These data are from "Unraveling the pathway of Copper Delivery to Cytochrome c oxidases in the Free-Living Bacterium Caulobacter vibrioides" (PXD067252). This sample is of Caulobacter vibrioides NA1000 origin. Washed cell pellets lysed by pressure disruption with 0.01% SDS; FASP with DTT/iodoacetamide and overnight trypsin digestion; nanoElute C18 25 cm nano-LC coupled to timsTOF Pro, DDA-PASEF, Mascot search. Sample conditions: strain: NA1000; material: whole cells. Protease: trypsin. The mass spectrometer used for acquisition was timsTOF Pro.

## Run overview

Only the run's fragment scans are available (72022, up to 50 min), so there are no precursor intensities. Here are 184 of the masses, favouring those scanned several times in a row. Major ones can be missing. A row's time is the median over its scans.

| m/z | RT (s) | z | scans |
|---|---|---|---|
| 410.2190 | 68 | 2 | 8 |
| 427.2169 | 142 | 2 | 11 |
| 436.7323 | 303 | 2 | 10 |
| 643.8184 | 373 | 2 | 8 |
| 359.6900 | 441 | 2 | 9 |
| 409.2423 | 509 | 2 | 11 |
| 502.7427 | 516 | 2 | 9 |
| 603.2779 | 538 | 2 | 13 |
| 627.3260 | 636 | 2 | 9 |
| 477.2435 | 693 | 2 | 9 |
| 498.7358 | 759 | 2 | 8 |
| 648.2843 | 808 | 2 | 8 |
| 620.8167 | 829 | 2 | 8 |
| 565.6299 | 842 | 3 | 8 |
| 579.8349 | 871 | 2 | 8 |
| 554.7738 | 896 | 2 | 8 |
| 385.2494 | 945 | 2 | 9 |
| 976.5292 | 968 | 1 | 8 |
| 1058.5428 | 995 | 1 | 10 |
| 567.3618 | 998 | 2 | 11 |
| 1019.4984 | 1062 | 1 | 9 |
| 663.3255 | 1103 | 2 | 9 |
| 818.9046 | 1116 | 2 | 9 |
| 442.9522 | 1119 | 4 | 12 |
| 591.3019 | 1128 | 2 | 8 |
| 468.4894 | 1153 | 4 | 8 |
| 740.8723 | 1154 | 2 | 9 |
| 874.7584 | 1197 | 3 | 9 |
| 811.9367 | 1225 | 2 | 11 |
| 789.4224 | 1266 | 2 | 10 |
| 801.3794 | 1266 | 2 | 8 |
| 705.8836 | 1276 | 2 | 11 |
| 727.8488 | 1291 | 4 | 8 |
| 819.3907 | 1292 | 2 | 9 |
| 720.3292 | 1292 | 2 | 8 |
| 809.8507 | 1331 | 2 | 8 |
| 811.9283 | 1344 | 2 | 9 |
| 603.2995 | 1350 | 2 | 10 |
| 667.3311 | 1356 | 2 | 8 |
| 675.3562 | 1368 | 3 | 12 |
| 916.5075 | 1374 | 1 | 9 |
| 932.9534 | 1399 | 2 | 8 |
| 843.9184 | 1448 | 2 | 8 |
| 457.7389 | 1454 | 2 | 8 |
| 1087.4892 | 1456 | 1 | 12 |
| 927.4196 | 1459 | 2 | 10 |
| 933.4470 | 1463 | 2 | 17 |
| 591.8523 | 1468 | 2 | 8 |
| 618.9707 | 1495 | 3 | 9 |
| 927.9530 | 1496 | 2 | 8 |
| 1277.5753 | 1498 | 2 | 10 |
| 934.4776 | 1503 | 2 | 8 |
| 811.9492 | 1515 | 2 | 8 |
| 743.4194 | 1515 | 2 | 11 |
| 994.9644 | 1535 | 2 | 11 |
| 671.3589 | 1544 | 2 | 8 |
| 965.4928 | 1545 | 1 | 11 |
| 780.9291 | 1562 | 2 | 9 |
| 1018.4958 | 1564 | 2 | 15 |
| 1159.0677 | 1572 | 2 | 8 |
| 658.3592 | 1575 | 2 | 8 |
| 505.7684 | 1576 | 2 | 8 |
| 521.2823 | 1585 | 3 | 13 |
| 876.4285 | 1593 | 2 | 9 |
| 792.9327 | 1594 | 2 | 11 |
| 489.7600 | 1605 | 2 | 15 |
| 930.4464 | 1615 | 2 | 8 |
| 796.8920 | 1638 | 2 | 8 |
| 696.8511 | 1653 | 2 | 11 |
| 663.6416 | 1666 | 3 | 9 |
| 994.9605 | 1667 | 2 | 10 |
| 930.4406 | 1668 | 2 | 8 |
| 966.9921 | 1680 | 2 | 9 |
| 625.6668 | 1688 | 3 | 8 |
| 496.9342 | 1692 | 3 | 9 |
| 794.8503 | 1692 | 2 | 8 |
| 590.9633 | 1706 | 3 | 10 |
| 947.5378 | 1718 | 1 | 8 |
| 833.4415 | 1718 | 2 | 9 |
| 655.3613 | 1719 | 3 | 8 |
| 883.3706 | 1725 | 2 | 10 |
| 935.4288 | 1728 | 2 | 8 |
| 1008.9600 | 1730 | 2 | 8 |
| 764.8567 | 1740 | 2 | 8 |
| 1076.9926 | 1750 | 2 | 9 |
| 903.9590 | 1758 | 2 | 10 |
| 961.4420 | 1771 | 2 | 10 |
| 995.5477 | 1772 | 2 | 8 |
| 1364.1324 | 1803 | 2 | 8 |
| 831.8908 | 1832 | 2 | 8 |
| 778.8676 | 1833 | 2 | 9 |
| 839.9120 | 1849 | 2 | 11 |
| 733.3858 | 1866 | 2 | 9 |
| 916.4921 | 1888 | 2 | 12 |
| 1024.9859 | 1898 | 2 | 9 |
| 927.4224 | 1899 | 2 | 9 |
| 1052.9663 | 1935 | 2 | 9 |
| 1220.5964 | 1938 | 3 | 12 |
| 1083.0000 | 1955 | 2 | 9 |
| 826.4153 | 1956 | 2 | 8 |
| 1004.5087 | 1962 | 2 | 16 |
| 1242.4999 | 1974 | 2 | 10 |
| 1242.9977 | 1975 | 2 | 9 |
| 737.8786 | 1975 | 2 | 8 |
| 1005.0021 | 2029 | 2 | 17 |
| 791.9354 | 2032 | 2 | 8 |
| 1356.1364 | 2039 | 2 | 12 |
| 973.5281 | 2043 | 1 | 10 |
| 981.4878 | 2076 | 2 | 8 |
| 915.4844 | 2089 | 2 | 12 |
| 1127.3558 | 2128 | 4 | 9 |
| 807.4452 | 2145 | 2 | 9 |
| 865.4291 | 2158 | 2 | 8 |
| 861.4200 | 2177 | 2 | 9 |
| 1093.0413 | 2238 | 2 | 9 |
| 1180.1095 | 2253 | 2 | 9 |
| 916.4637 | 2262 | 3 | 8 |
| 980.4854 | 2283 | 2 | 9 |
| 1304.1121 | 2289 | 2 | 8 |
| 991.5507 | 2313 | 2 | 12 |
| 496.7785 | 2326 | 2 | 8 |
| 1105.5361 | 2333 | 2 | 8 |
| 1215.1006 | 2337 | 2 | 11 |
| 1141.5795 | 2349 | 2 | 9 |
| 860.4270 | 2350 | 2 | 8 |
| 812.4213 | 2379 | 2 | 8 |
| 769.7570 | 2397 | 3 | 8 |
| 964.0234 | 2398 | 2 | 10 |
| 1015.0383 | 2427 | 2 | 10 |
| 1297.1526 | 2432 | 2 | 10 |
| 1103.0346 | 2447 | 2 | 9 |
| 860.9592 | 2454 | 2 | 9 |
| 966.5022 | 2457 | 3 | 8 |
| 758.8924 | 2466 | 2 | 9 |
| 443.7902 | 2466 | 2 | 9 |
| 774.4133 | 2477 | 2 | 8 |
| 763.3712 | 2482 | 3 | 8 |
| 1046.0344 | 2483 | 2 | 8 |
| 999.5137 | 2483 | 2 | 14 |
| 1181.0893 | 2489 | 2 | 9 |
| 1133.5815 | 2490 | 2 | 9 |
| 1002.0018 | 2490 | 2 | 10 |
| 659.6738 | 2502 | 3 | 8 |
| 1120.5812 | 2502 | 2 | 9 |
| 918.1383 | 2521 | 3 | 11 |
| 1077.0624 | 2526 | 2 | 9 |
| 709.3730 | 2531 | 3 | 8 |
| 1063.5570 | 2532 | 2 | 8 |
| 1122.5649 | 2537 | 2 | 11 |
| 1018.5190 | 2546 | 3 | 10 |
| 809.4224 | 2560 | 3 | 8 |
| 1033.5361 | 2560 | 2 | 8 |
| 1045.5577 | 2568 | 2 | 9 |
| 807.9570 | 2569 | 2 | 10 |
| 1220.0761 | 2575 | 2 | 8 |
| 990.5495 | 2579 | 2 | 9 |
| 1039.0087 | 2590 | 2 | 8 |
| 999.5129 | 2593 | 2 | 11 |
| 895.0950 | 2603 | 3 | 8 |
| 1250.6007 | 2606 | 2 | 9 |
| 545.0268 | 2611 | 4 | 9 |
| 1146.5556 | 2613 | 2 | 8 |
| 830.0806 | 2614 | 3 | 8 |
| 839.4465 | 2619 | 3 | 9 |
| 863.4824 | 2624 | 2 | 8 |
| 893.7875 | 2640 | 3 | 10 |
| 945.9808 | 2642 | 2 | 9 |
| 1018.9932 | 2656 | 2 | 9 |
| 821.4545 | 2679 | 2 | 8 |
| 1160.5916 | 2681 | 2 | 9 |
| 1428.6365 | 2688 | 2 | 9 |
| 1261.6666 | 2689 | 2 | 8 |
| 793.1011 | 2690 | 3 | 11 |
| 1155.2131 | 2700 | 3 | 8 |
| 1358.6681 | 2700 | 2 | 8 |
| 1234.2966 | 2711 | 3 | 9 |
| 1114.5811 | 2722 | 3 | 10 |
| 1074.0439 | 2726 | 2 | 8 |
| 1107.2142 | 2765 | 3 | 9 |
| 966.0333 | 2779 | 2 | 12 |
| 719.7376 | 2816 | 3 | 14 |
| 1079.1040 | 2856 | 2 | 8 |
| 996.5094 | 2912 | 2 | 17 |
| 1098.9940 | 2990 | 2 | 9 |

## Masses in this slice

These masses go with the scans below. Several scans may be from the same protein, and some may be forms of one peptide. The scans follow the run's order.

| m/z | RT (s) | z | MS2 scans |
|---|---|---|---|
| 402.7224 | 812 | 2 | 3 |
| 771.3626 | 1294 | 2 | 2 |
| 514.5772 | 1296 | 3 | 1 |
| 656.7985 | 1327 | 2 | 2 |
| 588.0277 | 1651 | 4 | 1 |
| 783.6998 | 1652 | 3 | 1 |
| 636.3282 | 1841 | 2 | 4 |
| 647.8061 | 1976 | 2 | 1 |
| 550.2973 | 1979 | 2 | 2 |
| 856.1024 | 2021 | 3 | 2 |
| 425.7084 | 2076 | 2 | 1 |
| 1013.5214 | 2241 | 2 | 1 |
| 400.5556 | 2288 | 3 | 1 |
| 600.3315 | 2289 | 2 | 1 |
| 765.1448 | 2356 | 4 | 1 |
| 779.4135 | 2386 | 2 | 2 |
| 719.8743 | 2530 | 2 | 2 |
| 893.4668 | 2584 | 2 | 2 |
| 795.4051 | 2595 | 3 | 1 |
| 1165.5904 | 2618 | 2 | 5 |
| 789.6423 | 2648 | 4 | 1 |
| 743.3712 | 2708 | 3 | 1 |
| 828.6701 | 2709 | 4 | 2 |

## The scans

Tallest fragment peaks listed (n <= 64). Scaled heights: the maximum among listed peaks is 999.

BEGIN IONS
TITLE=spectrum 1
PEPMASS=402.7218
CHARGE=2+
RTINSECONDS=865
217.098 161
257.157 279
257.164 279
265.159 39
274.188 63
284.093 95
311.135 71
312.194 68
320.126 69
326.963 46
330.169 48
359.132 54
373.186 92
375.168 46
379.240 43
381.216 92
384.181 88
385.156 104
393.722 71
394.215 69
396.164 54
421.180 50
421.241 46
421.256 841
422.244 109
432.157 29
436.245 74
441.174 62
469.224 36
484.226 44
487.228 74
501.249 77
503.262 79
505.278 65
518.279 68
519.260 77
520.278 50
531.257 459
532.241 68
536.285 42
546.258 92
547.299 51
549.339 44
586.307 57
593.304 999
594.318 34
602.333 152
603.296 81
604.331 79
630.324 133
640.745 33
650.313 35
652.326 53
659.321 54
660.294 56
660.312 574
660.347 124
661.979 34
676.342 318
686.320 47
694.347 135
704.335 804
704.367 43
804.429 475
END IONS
Candidates, best first:
#1 KT(-h2o)GDFVR | 80%
#2 anything else | 20%
From: Phosphoribosylformylglycinamidine synthase subunit PurL (purL, Q9A5F0), if the peptide is right
Annotation: 257.16 [y2-NH3] | 274.19 [y2] | 320.13 [internal GDF] | 421.26 [y3] | 503.26 [a5] | 519.26 [y4-NH3] | 531.26 [b5] | 536.29 [y4] | 593.30 [y5] | 602.33 [a6] | 630.32 [b6] | 659.32 [y6-NH3] | 676.34 [y6]

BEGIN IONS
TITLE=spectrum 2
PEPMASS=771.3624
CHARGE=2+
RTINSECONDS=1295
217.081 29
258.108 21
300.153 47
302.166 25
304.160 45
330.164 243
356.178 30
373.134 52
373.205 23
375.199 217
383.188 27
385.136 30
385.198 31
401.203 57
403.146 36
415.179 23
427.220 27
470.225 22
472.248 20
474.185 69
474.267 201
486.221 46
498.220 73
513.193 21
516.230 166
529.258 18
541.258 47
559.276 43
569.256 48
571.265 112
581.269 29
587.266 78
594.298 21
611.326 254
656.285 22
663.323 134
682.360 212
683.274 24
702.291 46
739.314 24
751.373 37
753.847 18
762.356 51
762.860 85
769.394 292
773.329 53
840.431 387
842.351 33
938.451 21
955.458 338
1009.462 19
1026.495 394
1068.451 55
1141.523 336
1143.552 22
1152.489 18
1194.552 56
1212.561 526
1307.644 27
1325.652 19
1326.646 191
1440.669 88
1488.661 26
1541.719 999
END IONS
Candidates, best first:
#1 TDIADADASAHVAER | 99%
From: tRNA modification GTPase MnmE (mnmE, B8GW34)
Annotation: 217.08 [b2] | 258.11 [internal ADA] | 300.15 [internal DIA] | 304.16 [y2] | 330.16 [b3] | 373.13 [internal ADAD] | 373.21 [a4] | 375.20 [y3] | 383.19 [b4-H2O] | 385.20 [y7++] | 401.20 [b4] | 415.18 [internal DIAD] | 474.27 [y4] | 498.22 [b5-H2O] | 516.23 [b5] | 569.26 [b6-H2O] | 571.27 [y11++] | 587.27 [b6] | 594.30 [y5-NH3] | 611.33 [y5] | 663.32 [y13++] | 682.36 [y6] | 702.29 [b7] | 762.36 [parent-H2O++] | 762.86 [parent-H2O++ M+1] | 769.39 [y7] | 773.33 [b8] | 840.43 [y8] | 842.35 [b9-H2O] | 955.46 [y9] | 1009.46 [y10-NH3] | 1026.50 [y10] | 1068.45 [b11] | 1141.52 [y11] | 1194.55 [y12-H2O] | 1212.56 [y12] | 1307.64 [y13-H2O] | 1325.65 [y13] | 1440.67 [y14] | 1541.72 [parent]

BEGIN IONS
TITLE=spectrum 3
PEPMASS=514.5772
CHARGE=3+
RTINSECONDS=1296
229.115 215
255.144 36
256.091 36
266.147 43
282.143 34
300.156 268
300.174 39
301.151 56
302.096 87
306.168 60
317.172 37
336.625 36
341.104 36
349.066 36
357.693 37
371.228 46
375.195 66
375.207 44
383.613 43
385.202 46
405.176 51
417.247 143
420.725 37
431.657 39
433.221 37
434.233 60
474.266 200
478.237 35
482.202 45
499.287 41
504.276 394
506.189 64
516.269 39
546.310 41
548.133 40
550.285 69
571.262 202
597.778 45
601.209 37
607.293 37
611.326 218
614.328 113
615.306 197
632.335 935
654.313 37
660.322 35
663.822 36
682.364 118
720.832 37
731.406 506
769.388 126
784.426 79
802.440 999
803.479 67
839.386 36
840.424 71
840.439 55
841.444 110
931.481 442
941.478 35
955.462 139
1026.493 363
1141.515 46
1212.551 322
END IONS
Same neutral mass as scan 2, at another charge and at about the same time. The peaks in common include that scan's y7, y7++, y8, y9, y10, y11, y11++ and y12.
Candidates, best first:
#1 TDIADADASAHVAER | 99%
From: tRNA modification GTPase MnmE (mnmE, B8GW34)
Annotation: 300.16 [internal DIA] | 302.10 [internal DAD] | 306.17 [y5++] | 375.20 [y3] | 385.20 [y7++] | 420.73 [y8++] | 474.27 [y4] | 478.24 [y9++] | 571.26 [y11++] | 597.78 [y12-H2O++] | 611.33 [y5] | 654.31 [y13-H2O++] | 682.36 [y6] | 720.83 [y14++] | 769.39 [y7] | 840.44 [y8] | 955.46 [y9] | 1026.49 [y10] | 1141.52 [y11] | 1212.55 [y12]

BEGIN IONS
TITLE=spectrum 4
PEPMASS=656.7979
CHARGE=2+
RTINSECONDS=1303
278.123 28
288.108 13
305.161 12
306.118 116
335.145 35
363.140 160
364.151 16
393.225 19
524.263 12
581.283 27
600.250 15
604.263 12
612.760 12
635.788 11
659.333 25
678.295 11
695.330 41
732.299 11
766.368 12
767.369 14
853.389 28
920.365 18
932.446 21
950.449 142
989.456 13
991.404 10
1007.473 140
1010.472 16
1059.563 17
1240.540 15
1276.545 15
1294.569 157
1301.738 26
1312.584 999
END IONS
Candidates, best first:
#1 GTM(ox)GPLESYADR | 90%
From: Bacteriophage tail tape measure C-terminal domain-containing protein (CA606_18540, A0A290MYV1)
Annotation: 363.14 [b4] | 853.39 [y7] | 932.45 [y8-H2O] | 950.45 [y8] | 989.46 [y9-H2O] | 1007.47 [y9] | 1312.58 [parent]

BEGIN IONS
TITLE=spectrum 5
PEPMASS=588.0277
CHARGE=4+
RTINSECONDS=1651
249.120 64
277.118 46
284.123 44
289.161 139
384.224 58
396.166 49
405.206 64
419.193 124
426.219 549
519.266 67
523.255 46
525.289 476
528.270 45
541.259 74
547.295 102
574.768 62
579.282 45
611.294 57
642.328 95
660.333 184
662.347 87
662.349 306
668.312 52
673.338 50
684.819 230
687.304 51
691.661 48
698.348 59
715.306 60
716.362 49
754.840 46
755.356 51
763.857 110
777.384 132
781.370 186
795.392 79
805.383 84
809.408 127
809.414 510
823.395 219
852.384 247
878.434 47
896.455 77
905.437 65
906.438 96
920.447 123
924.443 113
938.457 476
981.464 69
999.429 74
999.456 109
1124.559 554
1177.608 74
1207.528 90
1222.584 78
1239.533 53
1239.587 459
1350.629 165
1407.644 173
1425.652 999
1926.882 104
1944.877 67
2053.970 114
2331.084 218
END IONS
Candidates, best first:
#1 FEKPASYTGEDSVEFHVHGGR | 99%
From: tRNA modification GTPase MnmE (mnmE, B8GW34)
Annotation: 249.12 [a2] | 277.12 [b2] | 289.16 [y3] | 384.22 [internal KPAS] | 419.19 [internal PASY] | 426.22 [y4] | 519.27 [y9++] | 525.29 [y5] | 611.29 [y11-H2O++] | 642.33 [b6-H2O] | 660.33 [b6] | 662.35 [y6] | 684.82 [y12++] | 691.66 [y19+++] | 754.84 [y14-H2O++] | 763.86 [y14++] | 805.38 [b7-H2O] | 809.41 [y7] | 823.40 [b7] | 896.46 [a8] | 906.44 [b8-H2O] | 920.45 [y8-H2O] | 924.44 [b8] | 938.46 [y8] | 981.46 [b9] | 1124.56 [y10] | 1207.53 [b11-H2O] | 1239.59 [y11] | 1350.63 [y12-H2O] | 1407.64 [y13-H2O] | 1425.65 [y13] | 1926.88 [y18-H2O] | 1944.88 [y18]

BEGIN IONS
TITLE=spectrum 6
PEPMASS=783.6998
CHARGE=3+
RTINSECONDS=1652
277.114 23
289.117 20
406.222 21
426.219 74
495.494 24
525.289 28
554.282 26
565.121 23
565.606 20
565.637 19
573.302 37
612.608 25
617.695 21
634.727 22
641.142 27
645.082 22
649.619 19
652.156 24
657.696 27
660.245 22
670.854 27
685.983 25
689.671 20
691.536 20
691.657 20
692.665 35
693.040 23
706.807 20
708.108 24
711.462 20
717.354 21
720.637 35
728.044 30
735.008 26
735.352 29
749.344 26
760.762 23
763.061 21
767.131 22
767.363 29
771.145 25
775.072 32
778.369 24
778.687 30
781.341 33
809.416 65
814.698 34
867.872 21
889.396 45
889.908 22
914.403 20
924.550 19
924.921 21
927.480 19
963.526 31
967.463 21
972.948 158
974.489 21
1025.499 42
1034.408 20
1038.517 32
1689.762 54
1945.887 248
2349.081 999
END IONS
The same neutral mass as scan 5, in a different charge state and at about the same time. Recurring here: that scan's y4, y5 and y7.
Candidates, best first:
#1 FEKPASYTGEDSVEFHVHGGR | 90%
From: tRNA modification GTPase MnmE (mnmE, B8GW34)
Annotation: 426.22 [y4] | 525.29 [y5] | 573.30 [b5] | 809.42 [y7] | 972.95 [y18++] | 1689.76 [y15] | 2349.08 [parent]

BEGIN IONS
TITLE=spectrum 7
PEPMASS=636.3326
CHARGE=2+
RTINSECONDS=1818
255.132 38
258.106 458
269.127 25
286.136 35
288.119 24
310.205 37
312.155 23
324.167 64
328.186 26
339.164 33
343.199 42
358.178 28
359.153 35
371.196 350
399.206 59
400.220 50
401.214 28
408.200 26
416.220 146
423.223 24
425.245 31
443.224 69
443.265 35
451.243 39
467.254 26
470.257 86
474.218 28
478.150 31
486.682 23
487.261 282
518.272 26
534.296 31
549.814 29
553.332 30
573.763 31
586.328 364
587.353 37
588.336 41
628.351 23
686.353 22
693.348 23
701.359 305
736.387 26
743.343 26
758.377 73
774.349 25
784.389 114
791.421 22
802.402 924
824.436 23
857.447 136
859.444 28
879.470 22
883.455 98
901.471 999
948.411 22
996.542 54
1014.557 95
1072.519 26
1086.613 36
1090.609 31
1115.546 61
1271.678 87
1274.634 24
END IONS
Candidates, best first:
#1 DAAIVTDVAGT(-h2o)TR | 45%
#2 DAAIVTDVAGTT(-h2o)R | 45%
#3 anything else | 10%
From: tRNA modification GTPase MnmE (mnmE, B8GW34)
Annotation, taking the likeliest candidate: 258.11 [b3] | 343.20 [a4] | 371.20 [b4] | 399.21 [y4-NH3] | 416.22 [y4] | 451.24 [y9++] | 470.26 [b5] | 487.26 [y5] | 534.30 [y11-H2O++] | 586.33 [y6] | 701.36 [y7] | 784.39 [y8-H2O] | 802.40 [y8] | 883.46 [y9-H2O] | 901.47 [y9] | 996.54 [y10-H2O] | 1014.56 [y10]

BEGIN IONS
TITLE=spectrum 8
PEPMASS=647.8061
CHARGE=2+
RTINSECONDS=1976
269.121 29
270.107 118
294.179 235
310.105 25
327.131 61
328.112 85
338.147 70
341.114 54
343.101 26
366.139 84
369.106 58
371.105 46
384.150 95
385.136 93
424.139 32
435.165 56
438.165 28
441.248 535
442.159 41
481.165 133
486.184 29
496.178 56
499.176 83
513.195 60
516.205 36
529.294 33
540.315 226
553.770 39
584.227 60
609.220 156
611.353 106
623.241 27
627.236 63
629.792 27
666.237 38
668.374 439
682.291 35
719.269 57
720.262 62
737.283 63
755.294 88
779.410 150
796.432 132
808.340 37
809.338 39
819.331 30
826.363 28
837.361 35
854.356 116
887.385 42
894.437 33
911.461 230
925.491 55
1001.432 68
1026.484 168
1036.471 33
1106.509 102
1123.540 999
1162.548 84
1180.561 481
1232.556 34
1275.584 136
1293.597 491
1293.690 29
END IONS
Candidates, best first:
#1 GGGPDDQGAVFFK | 99%
From: DUF2125 domain-containing protein (CCNA_02304, A0A0H3CBR5)
Annotation: 269.12 [b4] | 270.11 [internal GPD] | 294.18 [y2] | 327.13 [internal GGPD] | 328.11 [internal PDD] | 366.14 [b5-H2O] | 384.15 [b5] | 385.14 [internal GPDD] | 441.25 [y3] | 481.17 [b6-H2O] | 499.18 [b6] | 513.20 [internal PDDQG] | 540.32 [y4] | 584.23 [internal PDDQGA] | 609.22 [b7-H2O] | 611.35 [y5] | 627.24 [b7] | 668.37 [y6] | 737.28 [b9-H2O] | 755.29 [b9] | 779.41 [y7-NH3] | 796.43 [y7] | 826.36 [a10] | 854.36 [b10] | 894.44 [y8-NH3] | 911.46 [y8] | 1001.43 [b11] | 1026.48 [y9] | 1106.51 [y10-NH3] | 1123.54 [y10] | 1162.55 [y11-H2O] | 1180.56 [y11]

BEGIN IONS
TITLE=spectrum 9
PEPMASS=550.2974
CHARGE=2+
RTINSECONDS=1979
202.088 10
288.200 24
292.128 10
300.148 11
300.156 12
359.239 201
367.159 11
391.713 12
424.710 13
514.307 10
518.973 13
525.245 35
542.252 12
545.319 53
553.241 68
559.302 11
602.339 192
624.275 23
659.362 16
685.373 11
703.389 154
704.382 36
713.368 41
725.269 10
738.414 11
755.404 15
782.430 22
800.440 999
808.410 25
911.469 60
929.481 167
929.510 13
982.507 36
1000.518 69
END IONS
Candidates, best first:
#1 VAEPTGWALR | 99%
From: DUF2125 domain-containing protein (CCNA_02304, A0A0H3CBR5)
Annotation: 288.20 [y2] | 300.16 [b3] | 359.24 [y3] | 545.32 [y4] | 602.34 [y5] | 685.37 [y6-H2O] | 703.39 [y6] | 782.43 [y7-H2O] | 800.44 [y7] | 911.47 [y8-H2O] | 929.48 [y8] | 982.51 [y9-H2O] | 1000.52 [y9]

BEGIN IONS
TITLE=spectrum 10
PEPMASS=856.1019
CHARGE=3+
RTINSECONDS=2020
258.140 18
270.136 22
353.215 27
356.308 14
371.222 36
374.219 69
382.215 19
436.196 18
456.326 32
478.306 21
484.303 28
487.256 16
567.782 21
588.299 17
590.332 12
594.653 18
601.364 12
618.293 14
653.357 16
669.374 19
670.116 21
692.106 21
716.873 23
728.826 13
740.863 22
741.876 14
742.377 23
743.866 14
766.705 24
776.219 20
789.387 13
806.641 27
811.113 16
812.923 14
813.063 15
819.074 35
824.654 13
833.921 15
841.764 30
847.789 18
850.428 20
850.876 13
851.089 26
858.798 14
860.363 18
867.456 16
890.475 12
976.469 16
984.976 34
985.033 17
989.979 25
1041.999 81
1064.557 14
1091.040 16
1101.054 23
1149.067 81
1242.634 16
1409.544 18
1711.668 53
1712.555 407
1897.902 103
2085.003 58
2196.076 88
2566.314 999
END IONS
Candidates, best first:
#1 IGVTLNATSQTHAHAYLLGEDQAR | 90%
From: Phosphoribosylformylglycinamidine synthase subunit PurL (purL, Q9A5F0)
Annotation: 353.22 [b4-H2O] | 371.22 [b4] | 374.22 [y3] | 618.29 [y5] | 740.86 [y13++] | 850.43 [parent-NH3+++] | 976.47 [y18-NH3++] | 984.98 [y18++] | 1042.00 [y19++] | 1064.56 [y9] | 1149.07 [y21++] | 1897.90 [y17] | 2196.08 [y20]

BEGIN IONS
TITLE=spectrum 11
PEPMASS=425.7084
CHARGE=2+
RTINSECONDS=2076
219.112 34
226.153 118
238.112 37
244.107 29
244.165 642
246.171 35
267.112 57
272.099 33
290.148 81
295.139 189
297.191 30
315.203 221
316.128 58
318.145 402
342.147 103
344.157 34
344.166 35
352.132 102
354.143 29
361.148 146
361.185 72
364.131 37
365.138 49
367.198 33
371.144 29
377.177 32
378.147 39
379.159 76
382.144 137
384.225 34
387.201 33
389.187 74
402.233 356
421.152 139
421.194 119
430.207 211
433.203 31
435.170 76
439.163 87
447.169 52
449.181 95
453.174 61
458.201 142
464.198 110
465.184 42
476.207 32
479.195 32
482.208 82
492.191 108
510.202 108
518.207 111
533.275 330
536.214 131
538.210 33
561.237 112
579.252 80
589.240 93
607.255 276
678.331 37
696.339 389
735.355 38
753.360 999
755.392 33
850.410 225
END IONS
Candidates, best first:
#1 PGYMSAPK | 99%
From: Phosphoribosylformylglycinamidine synthase subunit PurL (purL, Q9A5F0)
Annotation: 226.15 [y2-H2O] | 244.17 [y2] | 290.15 [a3] | 297.19 [y3-H2O] | 315.20 [y3] | 318.15 [b3] | 352.13 [internal GYM] | 364.13 [internal YMS-H2O] | 382.14 [internal YMS] | 384.23 [y4-H2O] | 402.23 [y4] | 439.16 [internal GYMS] | 449.18 [b4] | 518.21 [b5-H2O] | 533.28 [y5] | 536.21 [b5] | 589.24 [b6-H2O] | 607.26 [b6] | 678.33 [y6-H2O] | 696.34 [y6] | 735.36 [y7-H2O] | 753.36 [y7] | 850.41 [parent]

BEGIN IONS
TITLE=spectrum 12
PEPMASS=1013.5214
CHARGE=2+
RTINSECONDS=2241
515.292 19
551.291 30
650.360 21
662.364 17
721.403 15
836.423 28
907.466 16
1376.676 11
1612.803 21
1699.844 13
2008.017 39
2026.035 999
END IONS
Candidates, best first:
#1 AALASHVADALSGAEFPAATR | 90%
From: tRNA modification GTPase MnmE (mnmE, B8GW34)
Annotation: 515.29 [y5] | 551.29 [b6] | 650.36 [b7] | 662.36 [y6] | 721.40 [b8] | 836.42 [b9] | 907.47 [b10] | 1376.68 [y14] | 1612.80 [y16] | 1699.84 [y17] | 2026.04 [parent]

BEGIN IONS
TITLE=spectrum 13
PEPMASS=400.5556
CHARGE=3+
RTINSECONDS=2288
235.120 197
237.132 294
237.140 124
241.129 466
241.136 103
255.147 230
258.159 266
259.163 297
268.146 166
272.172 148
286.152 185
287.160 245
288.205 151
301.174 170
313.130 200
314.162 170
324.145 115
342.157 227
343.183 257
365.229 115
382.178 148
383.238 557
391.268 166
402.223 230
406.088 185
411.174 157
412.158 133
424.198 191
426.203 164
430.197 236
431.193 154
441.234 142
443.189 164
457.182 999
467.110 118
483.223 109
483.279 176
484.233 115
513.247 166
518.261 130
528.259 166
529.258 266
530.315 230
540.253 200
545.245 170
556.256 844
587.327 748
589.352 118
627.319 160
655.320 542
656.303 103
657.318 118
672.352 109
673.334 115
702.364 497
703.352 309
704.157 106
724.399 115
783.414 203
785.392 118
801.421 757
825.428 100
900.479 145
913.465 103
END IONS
Candidates, best first:
#1 LWVVDGFHVK | 99%
From: tRNA modification GTPase MnmE (mnmE, B8GW34)
Annotation: 272.17 [a2] | 342.16 [internal GFH] | 365.23 [y3-H2O] | 383.24 [y3] | 457.18 [internal DGFH] | 530.32 [y4] | 587.33 [y5] | 702.36 [y6] | 783.41 [y7-H2O] | 801.42 [y7] | 900.48 [y8]

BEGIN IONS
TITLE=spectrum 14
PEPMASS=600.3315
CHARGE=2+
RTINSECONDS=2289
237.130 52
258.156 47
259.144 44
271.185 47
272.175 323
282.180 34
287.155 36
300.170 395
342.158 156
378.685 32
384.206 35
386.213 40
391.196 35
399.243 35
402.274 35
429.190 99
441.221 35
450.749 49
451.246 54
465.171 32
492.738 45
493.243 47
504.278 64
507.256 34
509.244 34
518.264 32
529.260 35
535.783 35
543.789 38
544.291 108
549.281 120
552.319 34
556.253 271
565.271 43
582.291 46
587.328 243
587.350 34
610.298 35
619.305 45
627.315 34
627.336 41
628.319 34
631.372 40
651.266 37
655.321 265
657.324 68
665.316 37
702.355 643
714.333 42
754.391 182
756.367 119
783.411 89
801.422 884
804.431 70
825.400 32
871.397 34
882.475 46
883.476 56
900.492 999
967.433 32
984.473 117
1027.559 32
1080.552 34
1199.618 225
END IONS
Same neutral mass as scan 13, in a different charge state and at about the same time. Recurring here: that scan's y5, y6, y7 and y8.
Candidates, best first:
#1 LWVVDGFHVK | 99%
From: tRNA modification GTPase MnmE (mnmE, B8GW34)
Annotation: 272.18 [a2] | 300.17 [b2] | 441.22 [internal GFHV] | 450.75 [y8++] | 451.25 [y8++ M+1] | 543.79 [y9++] | 587.33 [y5] | 702.36 [y6] | 783.41 [y7-H2O] | 801.42 [y7] | 882.48 [y8-H2O] | 900.49 [y8]

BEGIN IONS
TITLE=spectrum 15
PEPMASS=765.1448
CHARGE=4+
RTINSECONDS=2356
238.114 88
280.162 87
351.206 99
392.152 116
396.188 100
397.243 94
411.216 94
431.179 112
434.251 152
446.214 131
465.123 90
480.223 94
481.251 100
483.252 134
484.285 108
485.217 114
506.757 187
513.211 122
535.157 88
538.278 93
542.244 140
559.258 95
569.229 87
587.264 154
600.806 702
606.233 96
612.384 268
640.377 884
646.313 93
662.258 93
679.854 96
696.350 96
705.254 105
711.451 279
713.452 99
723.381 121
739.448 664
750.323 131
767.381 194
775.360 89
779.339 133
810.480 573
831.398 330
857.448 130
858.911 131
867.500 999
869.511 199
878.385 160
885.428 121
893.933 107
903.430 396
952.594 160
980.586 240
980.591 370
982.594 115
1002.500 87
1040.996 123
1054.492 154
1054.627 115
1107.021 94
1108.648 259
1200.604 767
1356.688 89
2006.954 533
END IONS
Candidates, best first:
#1 RLVDGVVAGIAGYGNC(cam)VGVPTVAGETNFHK | 90%
From: Phosphoribosylformylglycinamidine synthase subunit PurL (purL, Q9A5F0)
Annotation: 397.24 [internal VPTV] | 434.25 [b9++] | 484.29 [b4] | 600.81 [y11++] | 612.38 [a6] | 640.38 [b6] | 711.45 [a7] | 739.45 [b7] | 775.36 [y6] | 810.48 [b8] | 867.50 [b9] | 885.43 [y8-H2O] | 893.93 [y17++] | 903.43 [y8] | 952.59 [a10] | 980.59 [b10] | 1002.50 [y9] | 1108.65 [b12] | 1200.60 [y11] | 1356.69 [y13] | 2006.95 [y19]

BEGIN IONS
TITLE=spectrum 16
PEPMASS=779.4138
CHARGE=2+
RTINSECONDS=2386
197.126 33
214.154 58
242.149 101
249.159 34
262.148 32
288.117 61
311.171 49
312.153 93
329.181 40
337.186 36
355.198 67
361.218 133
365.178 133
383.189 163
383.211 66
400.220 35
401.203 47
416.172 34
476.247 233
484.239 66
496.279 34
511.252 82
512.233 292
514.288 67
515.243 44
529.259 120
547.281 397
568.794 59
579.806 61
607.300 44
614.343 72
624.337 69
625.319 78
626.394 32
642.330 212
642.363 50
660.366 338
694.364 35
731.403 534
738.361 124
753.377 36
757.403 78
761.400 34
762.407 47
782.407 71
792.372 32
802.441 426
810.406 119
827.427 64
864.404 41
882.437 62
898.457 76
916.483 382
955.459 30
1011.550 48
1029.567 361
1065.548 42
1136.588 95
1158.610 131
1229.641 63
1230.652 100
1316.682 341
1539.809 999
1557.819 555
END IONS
Candidates, best first:
#1 QLSAELNAALADVSR | 99%
From: tRNA modification GTPase MnmE (mnmE, B8GW34)
Annotation: 214.15 [a2] | 242.15 [b2] | 262.15 [y2] | 288.12 [internal SAE] | 311.17 [b3-H2O] | 312.15 [b3-NH3] | 329.18 [b3] | 361.22 [y3] | 383.19 [b4-NH3] | 400.22 [b4] | 401.20 [internal LSAE] | 476.25 [y4] | 511.25 [b5-H2O] | 512.23 [b5-NH3] | 529.26 [b5] | 547.28 [y5] | 579.81 [y11++] | 624.34 [b6-H2O] | 625.32 [b6-NH3] | 642.36 [y6-H2O] | 660.37 [y6] | 731.40 [y7] | 802.44 [y8] | 810.41 [b8-NH3] | 827.43 [b8] | 898.46 [b9] | 916.48 [y9] | 1011.55 [b10] | 1029.57 [y10] | 1065.55 [b11-NH3] | 1158.61 [y11] | 1229.64 [y12] | 1316.68 [y13] | 1557.82 [parent]

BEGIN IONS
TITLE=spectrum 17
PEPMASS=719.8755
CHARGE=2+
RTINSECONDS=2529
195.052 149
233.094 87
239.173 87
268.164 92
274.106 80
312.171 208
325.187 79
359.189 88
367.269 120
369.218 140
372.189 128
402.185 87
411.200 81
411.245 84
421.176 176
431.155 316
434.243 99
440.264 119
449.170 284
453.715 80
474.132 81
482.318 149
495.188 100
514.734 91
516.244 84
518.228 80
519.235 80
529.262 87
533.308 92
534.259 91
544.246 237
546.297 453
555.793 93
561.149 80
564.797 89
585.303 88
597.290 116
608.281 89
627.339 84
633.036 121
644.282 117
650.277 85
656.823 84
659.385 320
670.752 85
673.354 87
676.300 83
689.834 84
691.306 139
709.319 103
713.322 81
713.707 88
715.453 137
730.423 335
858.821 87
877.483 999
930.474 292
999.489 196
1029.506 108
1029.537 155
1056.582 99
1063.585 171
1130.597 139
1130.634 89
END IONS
Candidates, best first:
#1 MTDTIFALATAAGR | 90%
From: tRNA modification GTPase MnmE (mnmE, B8GW34)
Annotation: 233.09 [b2] | 421.18 [a4] | 431.16 [b4-H2O] | 449.17 [b4] | 544.25 [b5-H2O] | 546.30 [y6] | 659.39 [y7] | 691.31 [b6-H2O] | 709.32 [b6] | 730.42 [y8] | 877.48 [y9]

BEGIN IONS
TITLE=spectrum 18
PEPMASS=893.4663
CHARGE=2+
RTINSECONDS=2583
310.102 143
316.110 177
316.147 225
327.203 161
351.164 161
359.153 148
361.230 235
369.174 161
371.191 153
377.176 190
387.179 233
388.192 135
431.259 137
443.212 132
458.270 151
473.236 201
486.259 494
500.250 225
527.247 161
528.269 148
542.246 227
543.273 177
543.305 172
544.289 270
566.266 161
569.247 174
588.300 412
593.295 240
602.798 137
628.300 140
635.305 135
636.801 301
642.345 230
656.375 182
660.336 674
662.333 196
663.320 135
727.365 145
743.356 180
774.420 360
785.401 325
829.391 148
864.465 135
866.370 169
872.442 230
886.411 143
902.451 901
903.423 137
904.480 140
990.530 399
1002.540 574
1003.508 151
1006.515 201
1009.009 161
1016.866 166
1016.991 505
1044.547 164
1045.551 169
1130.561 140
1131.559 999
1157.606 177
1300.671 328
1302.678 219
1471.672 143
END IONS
Candidates, best first:
#1 ALSDVGLEVELAAEDVR | 90%
From: tRNA modification GTPase MnmE (mnmE, B8GW34)
Annotation: 316.11 [internal AED] | 316.15 [internal LSD] | 359.15 [internal SDVG] | 369.17 [b4-H2O] | 443.21 [y8-NH3++] | 486.26 [b5] | 500.25 [y4-H2O] | 543.27 [b6] | 660.34 [y6] | 785.40 [b8] | 902.45 [y8] | 1130.56 [y10] | 1300.67 [y12]

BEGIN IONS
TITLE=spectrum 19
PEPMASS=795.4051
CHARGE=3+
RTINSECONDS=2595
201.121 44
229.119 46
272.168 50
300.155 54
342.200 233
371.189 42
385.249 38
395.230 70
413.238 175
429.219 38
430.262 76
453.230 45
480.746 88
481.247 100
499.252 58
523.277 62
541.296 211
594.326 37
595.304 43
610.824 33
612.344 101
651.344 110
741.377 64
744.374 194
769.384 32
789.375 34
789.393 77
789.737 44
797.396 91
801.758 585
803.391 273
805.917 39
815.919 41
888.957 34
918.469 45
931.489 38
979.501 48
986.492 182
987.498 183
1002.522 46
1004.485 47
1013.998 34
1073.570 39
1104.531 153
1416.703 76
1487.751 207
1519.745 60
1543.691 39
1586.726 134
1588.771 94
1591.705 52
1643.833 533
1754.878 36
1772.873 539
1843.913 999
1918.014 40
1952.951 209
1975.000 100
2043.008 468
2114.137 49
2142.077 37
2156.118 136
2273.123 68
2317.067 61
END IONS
Candidates, best first:
#1 LDLAQAEGVADLIDAETEAQRR | 90%
From: tRNA modification GTPase MnmE (mnmE, B8GW34)
Annotation: 201.12 [a2] | 229.12 [b2] | 300.16 [internal DLA] | 342.20 [b3] | 395.23 [b4-H2O] | 413.24 [b4] | 480.75 [y8++] | 481.25 [y8++ M+1] | 541.30 [b5] | 594.33 [b6-H2O] | 595.30 [b6-NH3] | 651.34 [y11++] | 741.38 [b7] | 744.37 [y13++] | 789.74 [parent-NH3+++] | 986.49 [y18++] | 1416.70 [y12] | 1487.75 [y13] | 1643.83 [y15] | 1754.88 [y16-H2O] | 1772.87 [y16] | 1843.91 [y17] | 2043.01 [y19]

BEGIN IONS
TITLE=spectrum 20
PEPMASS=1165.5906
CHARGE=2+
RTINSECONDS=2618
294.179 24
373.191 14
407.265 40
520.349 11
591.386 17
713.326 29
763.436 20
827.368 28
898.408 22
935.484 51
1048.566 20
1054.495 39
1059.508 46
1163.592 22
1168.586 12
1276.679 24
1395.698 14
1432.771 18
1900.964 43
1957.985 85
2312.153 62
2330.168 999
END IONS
Candidates, best first:
#1 VIC(cam)GPGENAGVIDIGDGDAIIFK | 99%
From: Phosphoribosylformylglycinamidine synthase subunit PurL (purL, Q9A5F0)
Annotation: 294.18 [y2] | 373.19 [b3] | 407.27 [y3] | 520.35 [y4] | 591.39 [y5] | 713.33 [b7] | 763.44 [y7] | 827.37 [b8] | 898.41 [b9] | 935.48 [y9] | 1048.57 [y10] | 1054.50 [b11] | 1059.51 [y21++] | 1163.59 [y11] | 1276.68 [y12] | 1395.70 [b14] | 1432.77 [y14] | 1900.96 [y19] | 1957.99 [y20] | 2330.17 [parent]

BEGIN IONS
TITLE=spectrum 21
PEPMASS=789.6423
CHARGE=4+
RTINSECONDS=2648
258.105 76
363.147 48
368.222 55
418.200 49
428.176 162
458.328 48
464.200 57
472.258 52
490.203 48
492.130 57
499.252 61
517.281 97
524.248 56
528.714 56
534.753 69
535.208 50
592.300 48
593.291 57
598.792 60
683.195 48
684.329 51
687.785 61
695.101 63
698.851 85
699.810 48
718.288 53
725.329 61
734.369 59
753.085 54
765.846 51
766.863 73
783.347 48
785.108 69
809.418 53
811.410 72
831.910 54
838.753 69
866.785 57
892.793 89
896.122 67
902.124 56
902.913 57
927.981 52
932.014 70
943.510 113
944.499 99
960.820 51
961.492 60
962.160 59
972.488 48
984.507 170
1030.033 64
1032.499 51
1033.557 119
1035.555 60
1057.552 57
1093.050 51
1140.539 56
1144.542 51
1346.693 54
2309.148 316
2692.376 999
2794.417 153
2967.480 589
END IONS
Candidates, best first:
#1 STSSTPSAKPMAEMAAEFGLKPAEYDVVLK | 60%
#2 anything else | 40%
From: Phosphoribosylformylglycinamidine synthase subunit PurL (purL, Q9A5F0), if the peptide is right
Annotation: 258.11 [b3-H2O] | 363.15 [b4] | 458.33 [y4] | 464.20 [b5] | 517.28 [y9++] | 765.85 [b16-H2O++] | 960.82 [y27+++] | 1033.56 [y9] | 1346.69 [y25++] | 2309.15 [y21] | 2692.38 [y25] | 2967.48 [y28]

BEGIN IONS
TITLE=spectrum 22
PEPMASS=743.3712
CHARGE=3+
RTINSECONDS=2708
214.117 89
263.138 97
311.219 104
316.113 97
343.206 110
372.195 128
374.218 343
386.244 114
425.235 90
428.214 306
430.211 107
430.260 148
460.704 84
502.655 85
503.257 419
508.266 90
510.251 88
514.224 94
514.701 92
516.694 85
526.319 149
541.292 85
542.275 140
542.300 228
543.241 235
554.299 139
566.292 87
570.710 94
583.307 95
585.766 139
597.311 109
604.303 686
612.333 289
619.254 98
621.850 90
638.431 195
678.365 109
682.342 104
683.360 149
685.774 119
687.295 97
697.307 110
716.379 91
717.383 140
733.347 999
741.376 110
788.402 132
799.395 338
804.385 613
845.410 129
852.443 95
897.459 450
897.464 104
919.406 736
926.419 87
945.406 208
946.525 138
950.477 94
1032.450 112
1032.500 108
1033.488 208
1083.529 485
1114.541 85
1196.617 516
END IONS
Candidates, best first:
#1 LDLAQAEGVADLIDAETEAQR | 99%
From: tRNA modification GTPase MnmE (mnmE, B8GW34)
Annotation: 316.11 [internal DAE] | 374.22 [y3] | 428.21 [internal DLAQ] | 503.26 [y4] | 541.29 [b5] | 604.30 [y5] | 612.33 [b6] | 733.35 [y6] | 741.38 [b7] | 804.39 [y7] | 897.46 [b9] | 919.41 [y8] | 1032.50 [y9] | 1083.53 [b11] | 1196.62 [b12]

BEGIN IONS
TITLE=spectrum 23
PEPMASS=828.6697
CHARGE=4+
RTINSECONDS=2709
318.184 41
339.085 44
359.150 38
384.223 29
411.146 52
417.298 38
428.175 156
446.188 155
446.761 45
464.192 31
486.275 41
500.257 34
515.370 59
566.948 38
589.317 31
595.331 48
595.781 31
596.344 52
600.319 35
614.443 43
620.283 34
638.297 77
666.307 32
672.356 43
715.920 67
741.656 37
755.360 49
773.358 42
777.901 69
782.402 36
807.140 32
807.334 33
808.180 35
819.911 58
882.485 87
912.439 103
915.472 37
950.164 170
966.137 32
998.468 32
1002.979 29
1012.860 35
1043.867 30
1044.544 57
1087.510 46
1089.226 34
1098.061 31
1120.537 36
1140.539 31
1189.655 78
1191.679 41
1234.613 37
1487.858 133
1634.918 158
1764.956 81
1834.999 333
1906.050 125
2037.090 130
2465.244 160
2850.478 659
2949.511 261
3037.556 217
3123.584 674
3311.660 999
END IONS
Candidates, best first:
#1 STSSTPSAKPMAEMAAEFGLKPAEYDVVLKR | 99%
From: Phosphoribosylformylglycinamidine synthase subunit PurL (purL, Q9A5F0)
Annotation: 384.22 [internal PSAK] | 446.19 [b5-H2O] | 446.76 [y7++] | 464.19 [b5] | 515.37 [y4] | 595.33 [y10++] | 614.44 [y5] | 638.30 [b13++] | 715.92 [y12++] | 882.49 [y15++] | 950.16 [y26+++] | 966.14 [b28+++] | 1012.86 [y28+++] | 1189.66 [y10] | 1487.86 [y13] | 1634.92 [y14] | 1835.00 [y16] | 1906.05 [y17] | 2037.09 [y18] | 2465.24 [y22] | 2949.51 [y27] | 3123.58 [y29] | 3311.66 [parent]

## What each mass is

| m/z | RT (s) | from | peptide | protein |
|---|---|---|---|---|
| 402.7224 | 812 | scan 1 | KT(-h2o)GDFVR (uncertain) | purL, if the peptide is right |
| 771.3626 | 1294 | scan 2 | TDIADADASAHVAER | mnmE |
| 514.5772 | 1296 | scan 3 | TDIADADASAHVAER | mnmE |
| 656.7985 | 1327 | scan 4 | GTM(ox)GPLESYADR | Bacteriophage tail tape measure C-terminal domain-containing protein (A0A290MYV1) |
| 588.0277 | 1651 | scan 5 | FEKPASYTGEDSVEFHVHGGR | mnmE |
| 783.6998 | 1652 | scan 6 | FEKPASYTGEDSVEFHVHGGR | mnmE |
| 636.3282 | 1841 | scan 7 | DAAIVTDVAGT(-h2o)TR (site uncertain) | mnmE |
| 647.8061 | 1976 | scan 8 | GGGPDDQGAVFFK | DUF2125 domain-containing protein (A0A0H3CBR5) |
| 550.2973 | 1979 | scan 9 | VAEPTGWALR | DUF2125 domain-containing protein (A0A0H3CBR5) |
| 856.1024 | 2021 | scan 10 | IGVTLNATSQTHAHAYLLGEDQAR | purL |
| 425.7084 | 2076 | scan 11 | PGYMSAPK | purL |
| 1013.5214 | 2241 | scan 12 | AALASHVADALSGAEFPAATR | mnmE |
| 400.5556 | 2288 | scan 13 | LWVVDGFHVK | mnmE |
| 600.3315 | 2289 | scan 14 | LWVVDGFHVK | mnmE |
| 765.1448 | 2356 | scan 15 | RLVDGVVAGIAGYGNC(cam)VGVPTVAGETNFHK | purL |
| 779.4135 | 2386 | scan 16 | QLSAELNAALADVSR | mnmE |
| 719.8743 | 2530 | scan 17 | MTDTIFALATAAGR | mnmE |
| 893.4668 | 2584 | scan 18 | ALSDVGLEVELAAEDVR | mnmE |
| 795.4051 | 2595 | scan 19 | LDLAQAEGVADLIDAETEAQRR | mnmE |
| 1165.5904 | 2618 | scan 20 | VIC(cam)GPGENAGVIDIGDGDAIIFK | purL |
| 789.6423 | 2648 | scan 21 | STSSTPSAKPMAEMAAEFGLKPAEYDVVLK (uncertain) | purL, if the peptide is right |
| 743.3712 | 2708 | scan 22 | LDLAQAEGVADLIDAETEAQR | mnmE |
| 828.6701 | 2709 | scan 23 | STSSTPSAKPMAEMAAEFGLKPAEYDVVLKR | purL |

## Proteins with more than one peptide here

- Scans 2, 3, 5, 6, 7, 12, 13, 14, 16, 17, 18, 19 and 22: 10 peptides of tRNA modification GTPase MnmE (mnmE, B8GW34). These scans cover residues 1-14, 64-84, 117-138, 191-205, 236-248, 296-305, 325-339, 363-383 and 400-416 of its 446 residues.
- Scans 8 and 9: 2 peptides of DUF2125 domain-containing protein (CCNA_02304, A0A0H3CBR5). These scans cover residues 87-96 and 183-195 of its 341 residues.
- Scans 10, 11, 15, 20 and 23: 5 peptides of Phosphoribosylformylglycinamidine synthase subunit PurL (purL, Q9A5F0). These scans cover residues 2-32, 72-94, 147-176, 653-676 and 731-738 of its 739 residues. Scans 1 and 21 may belong here too.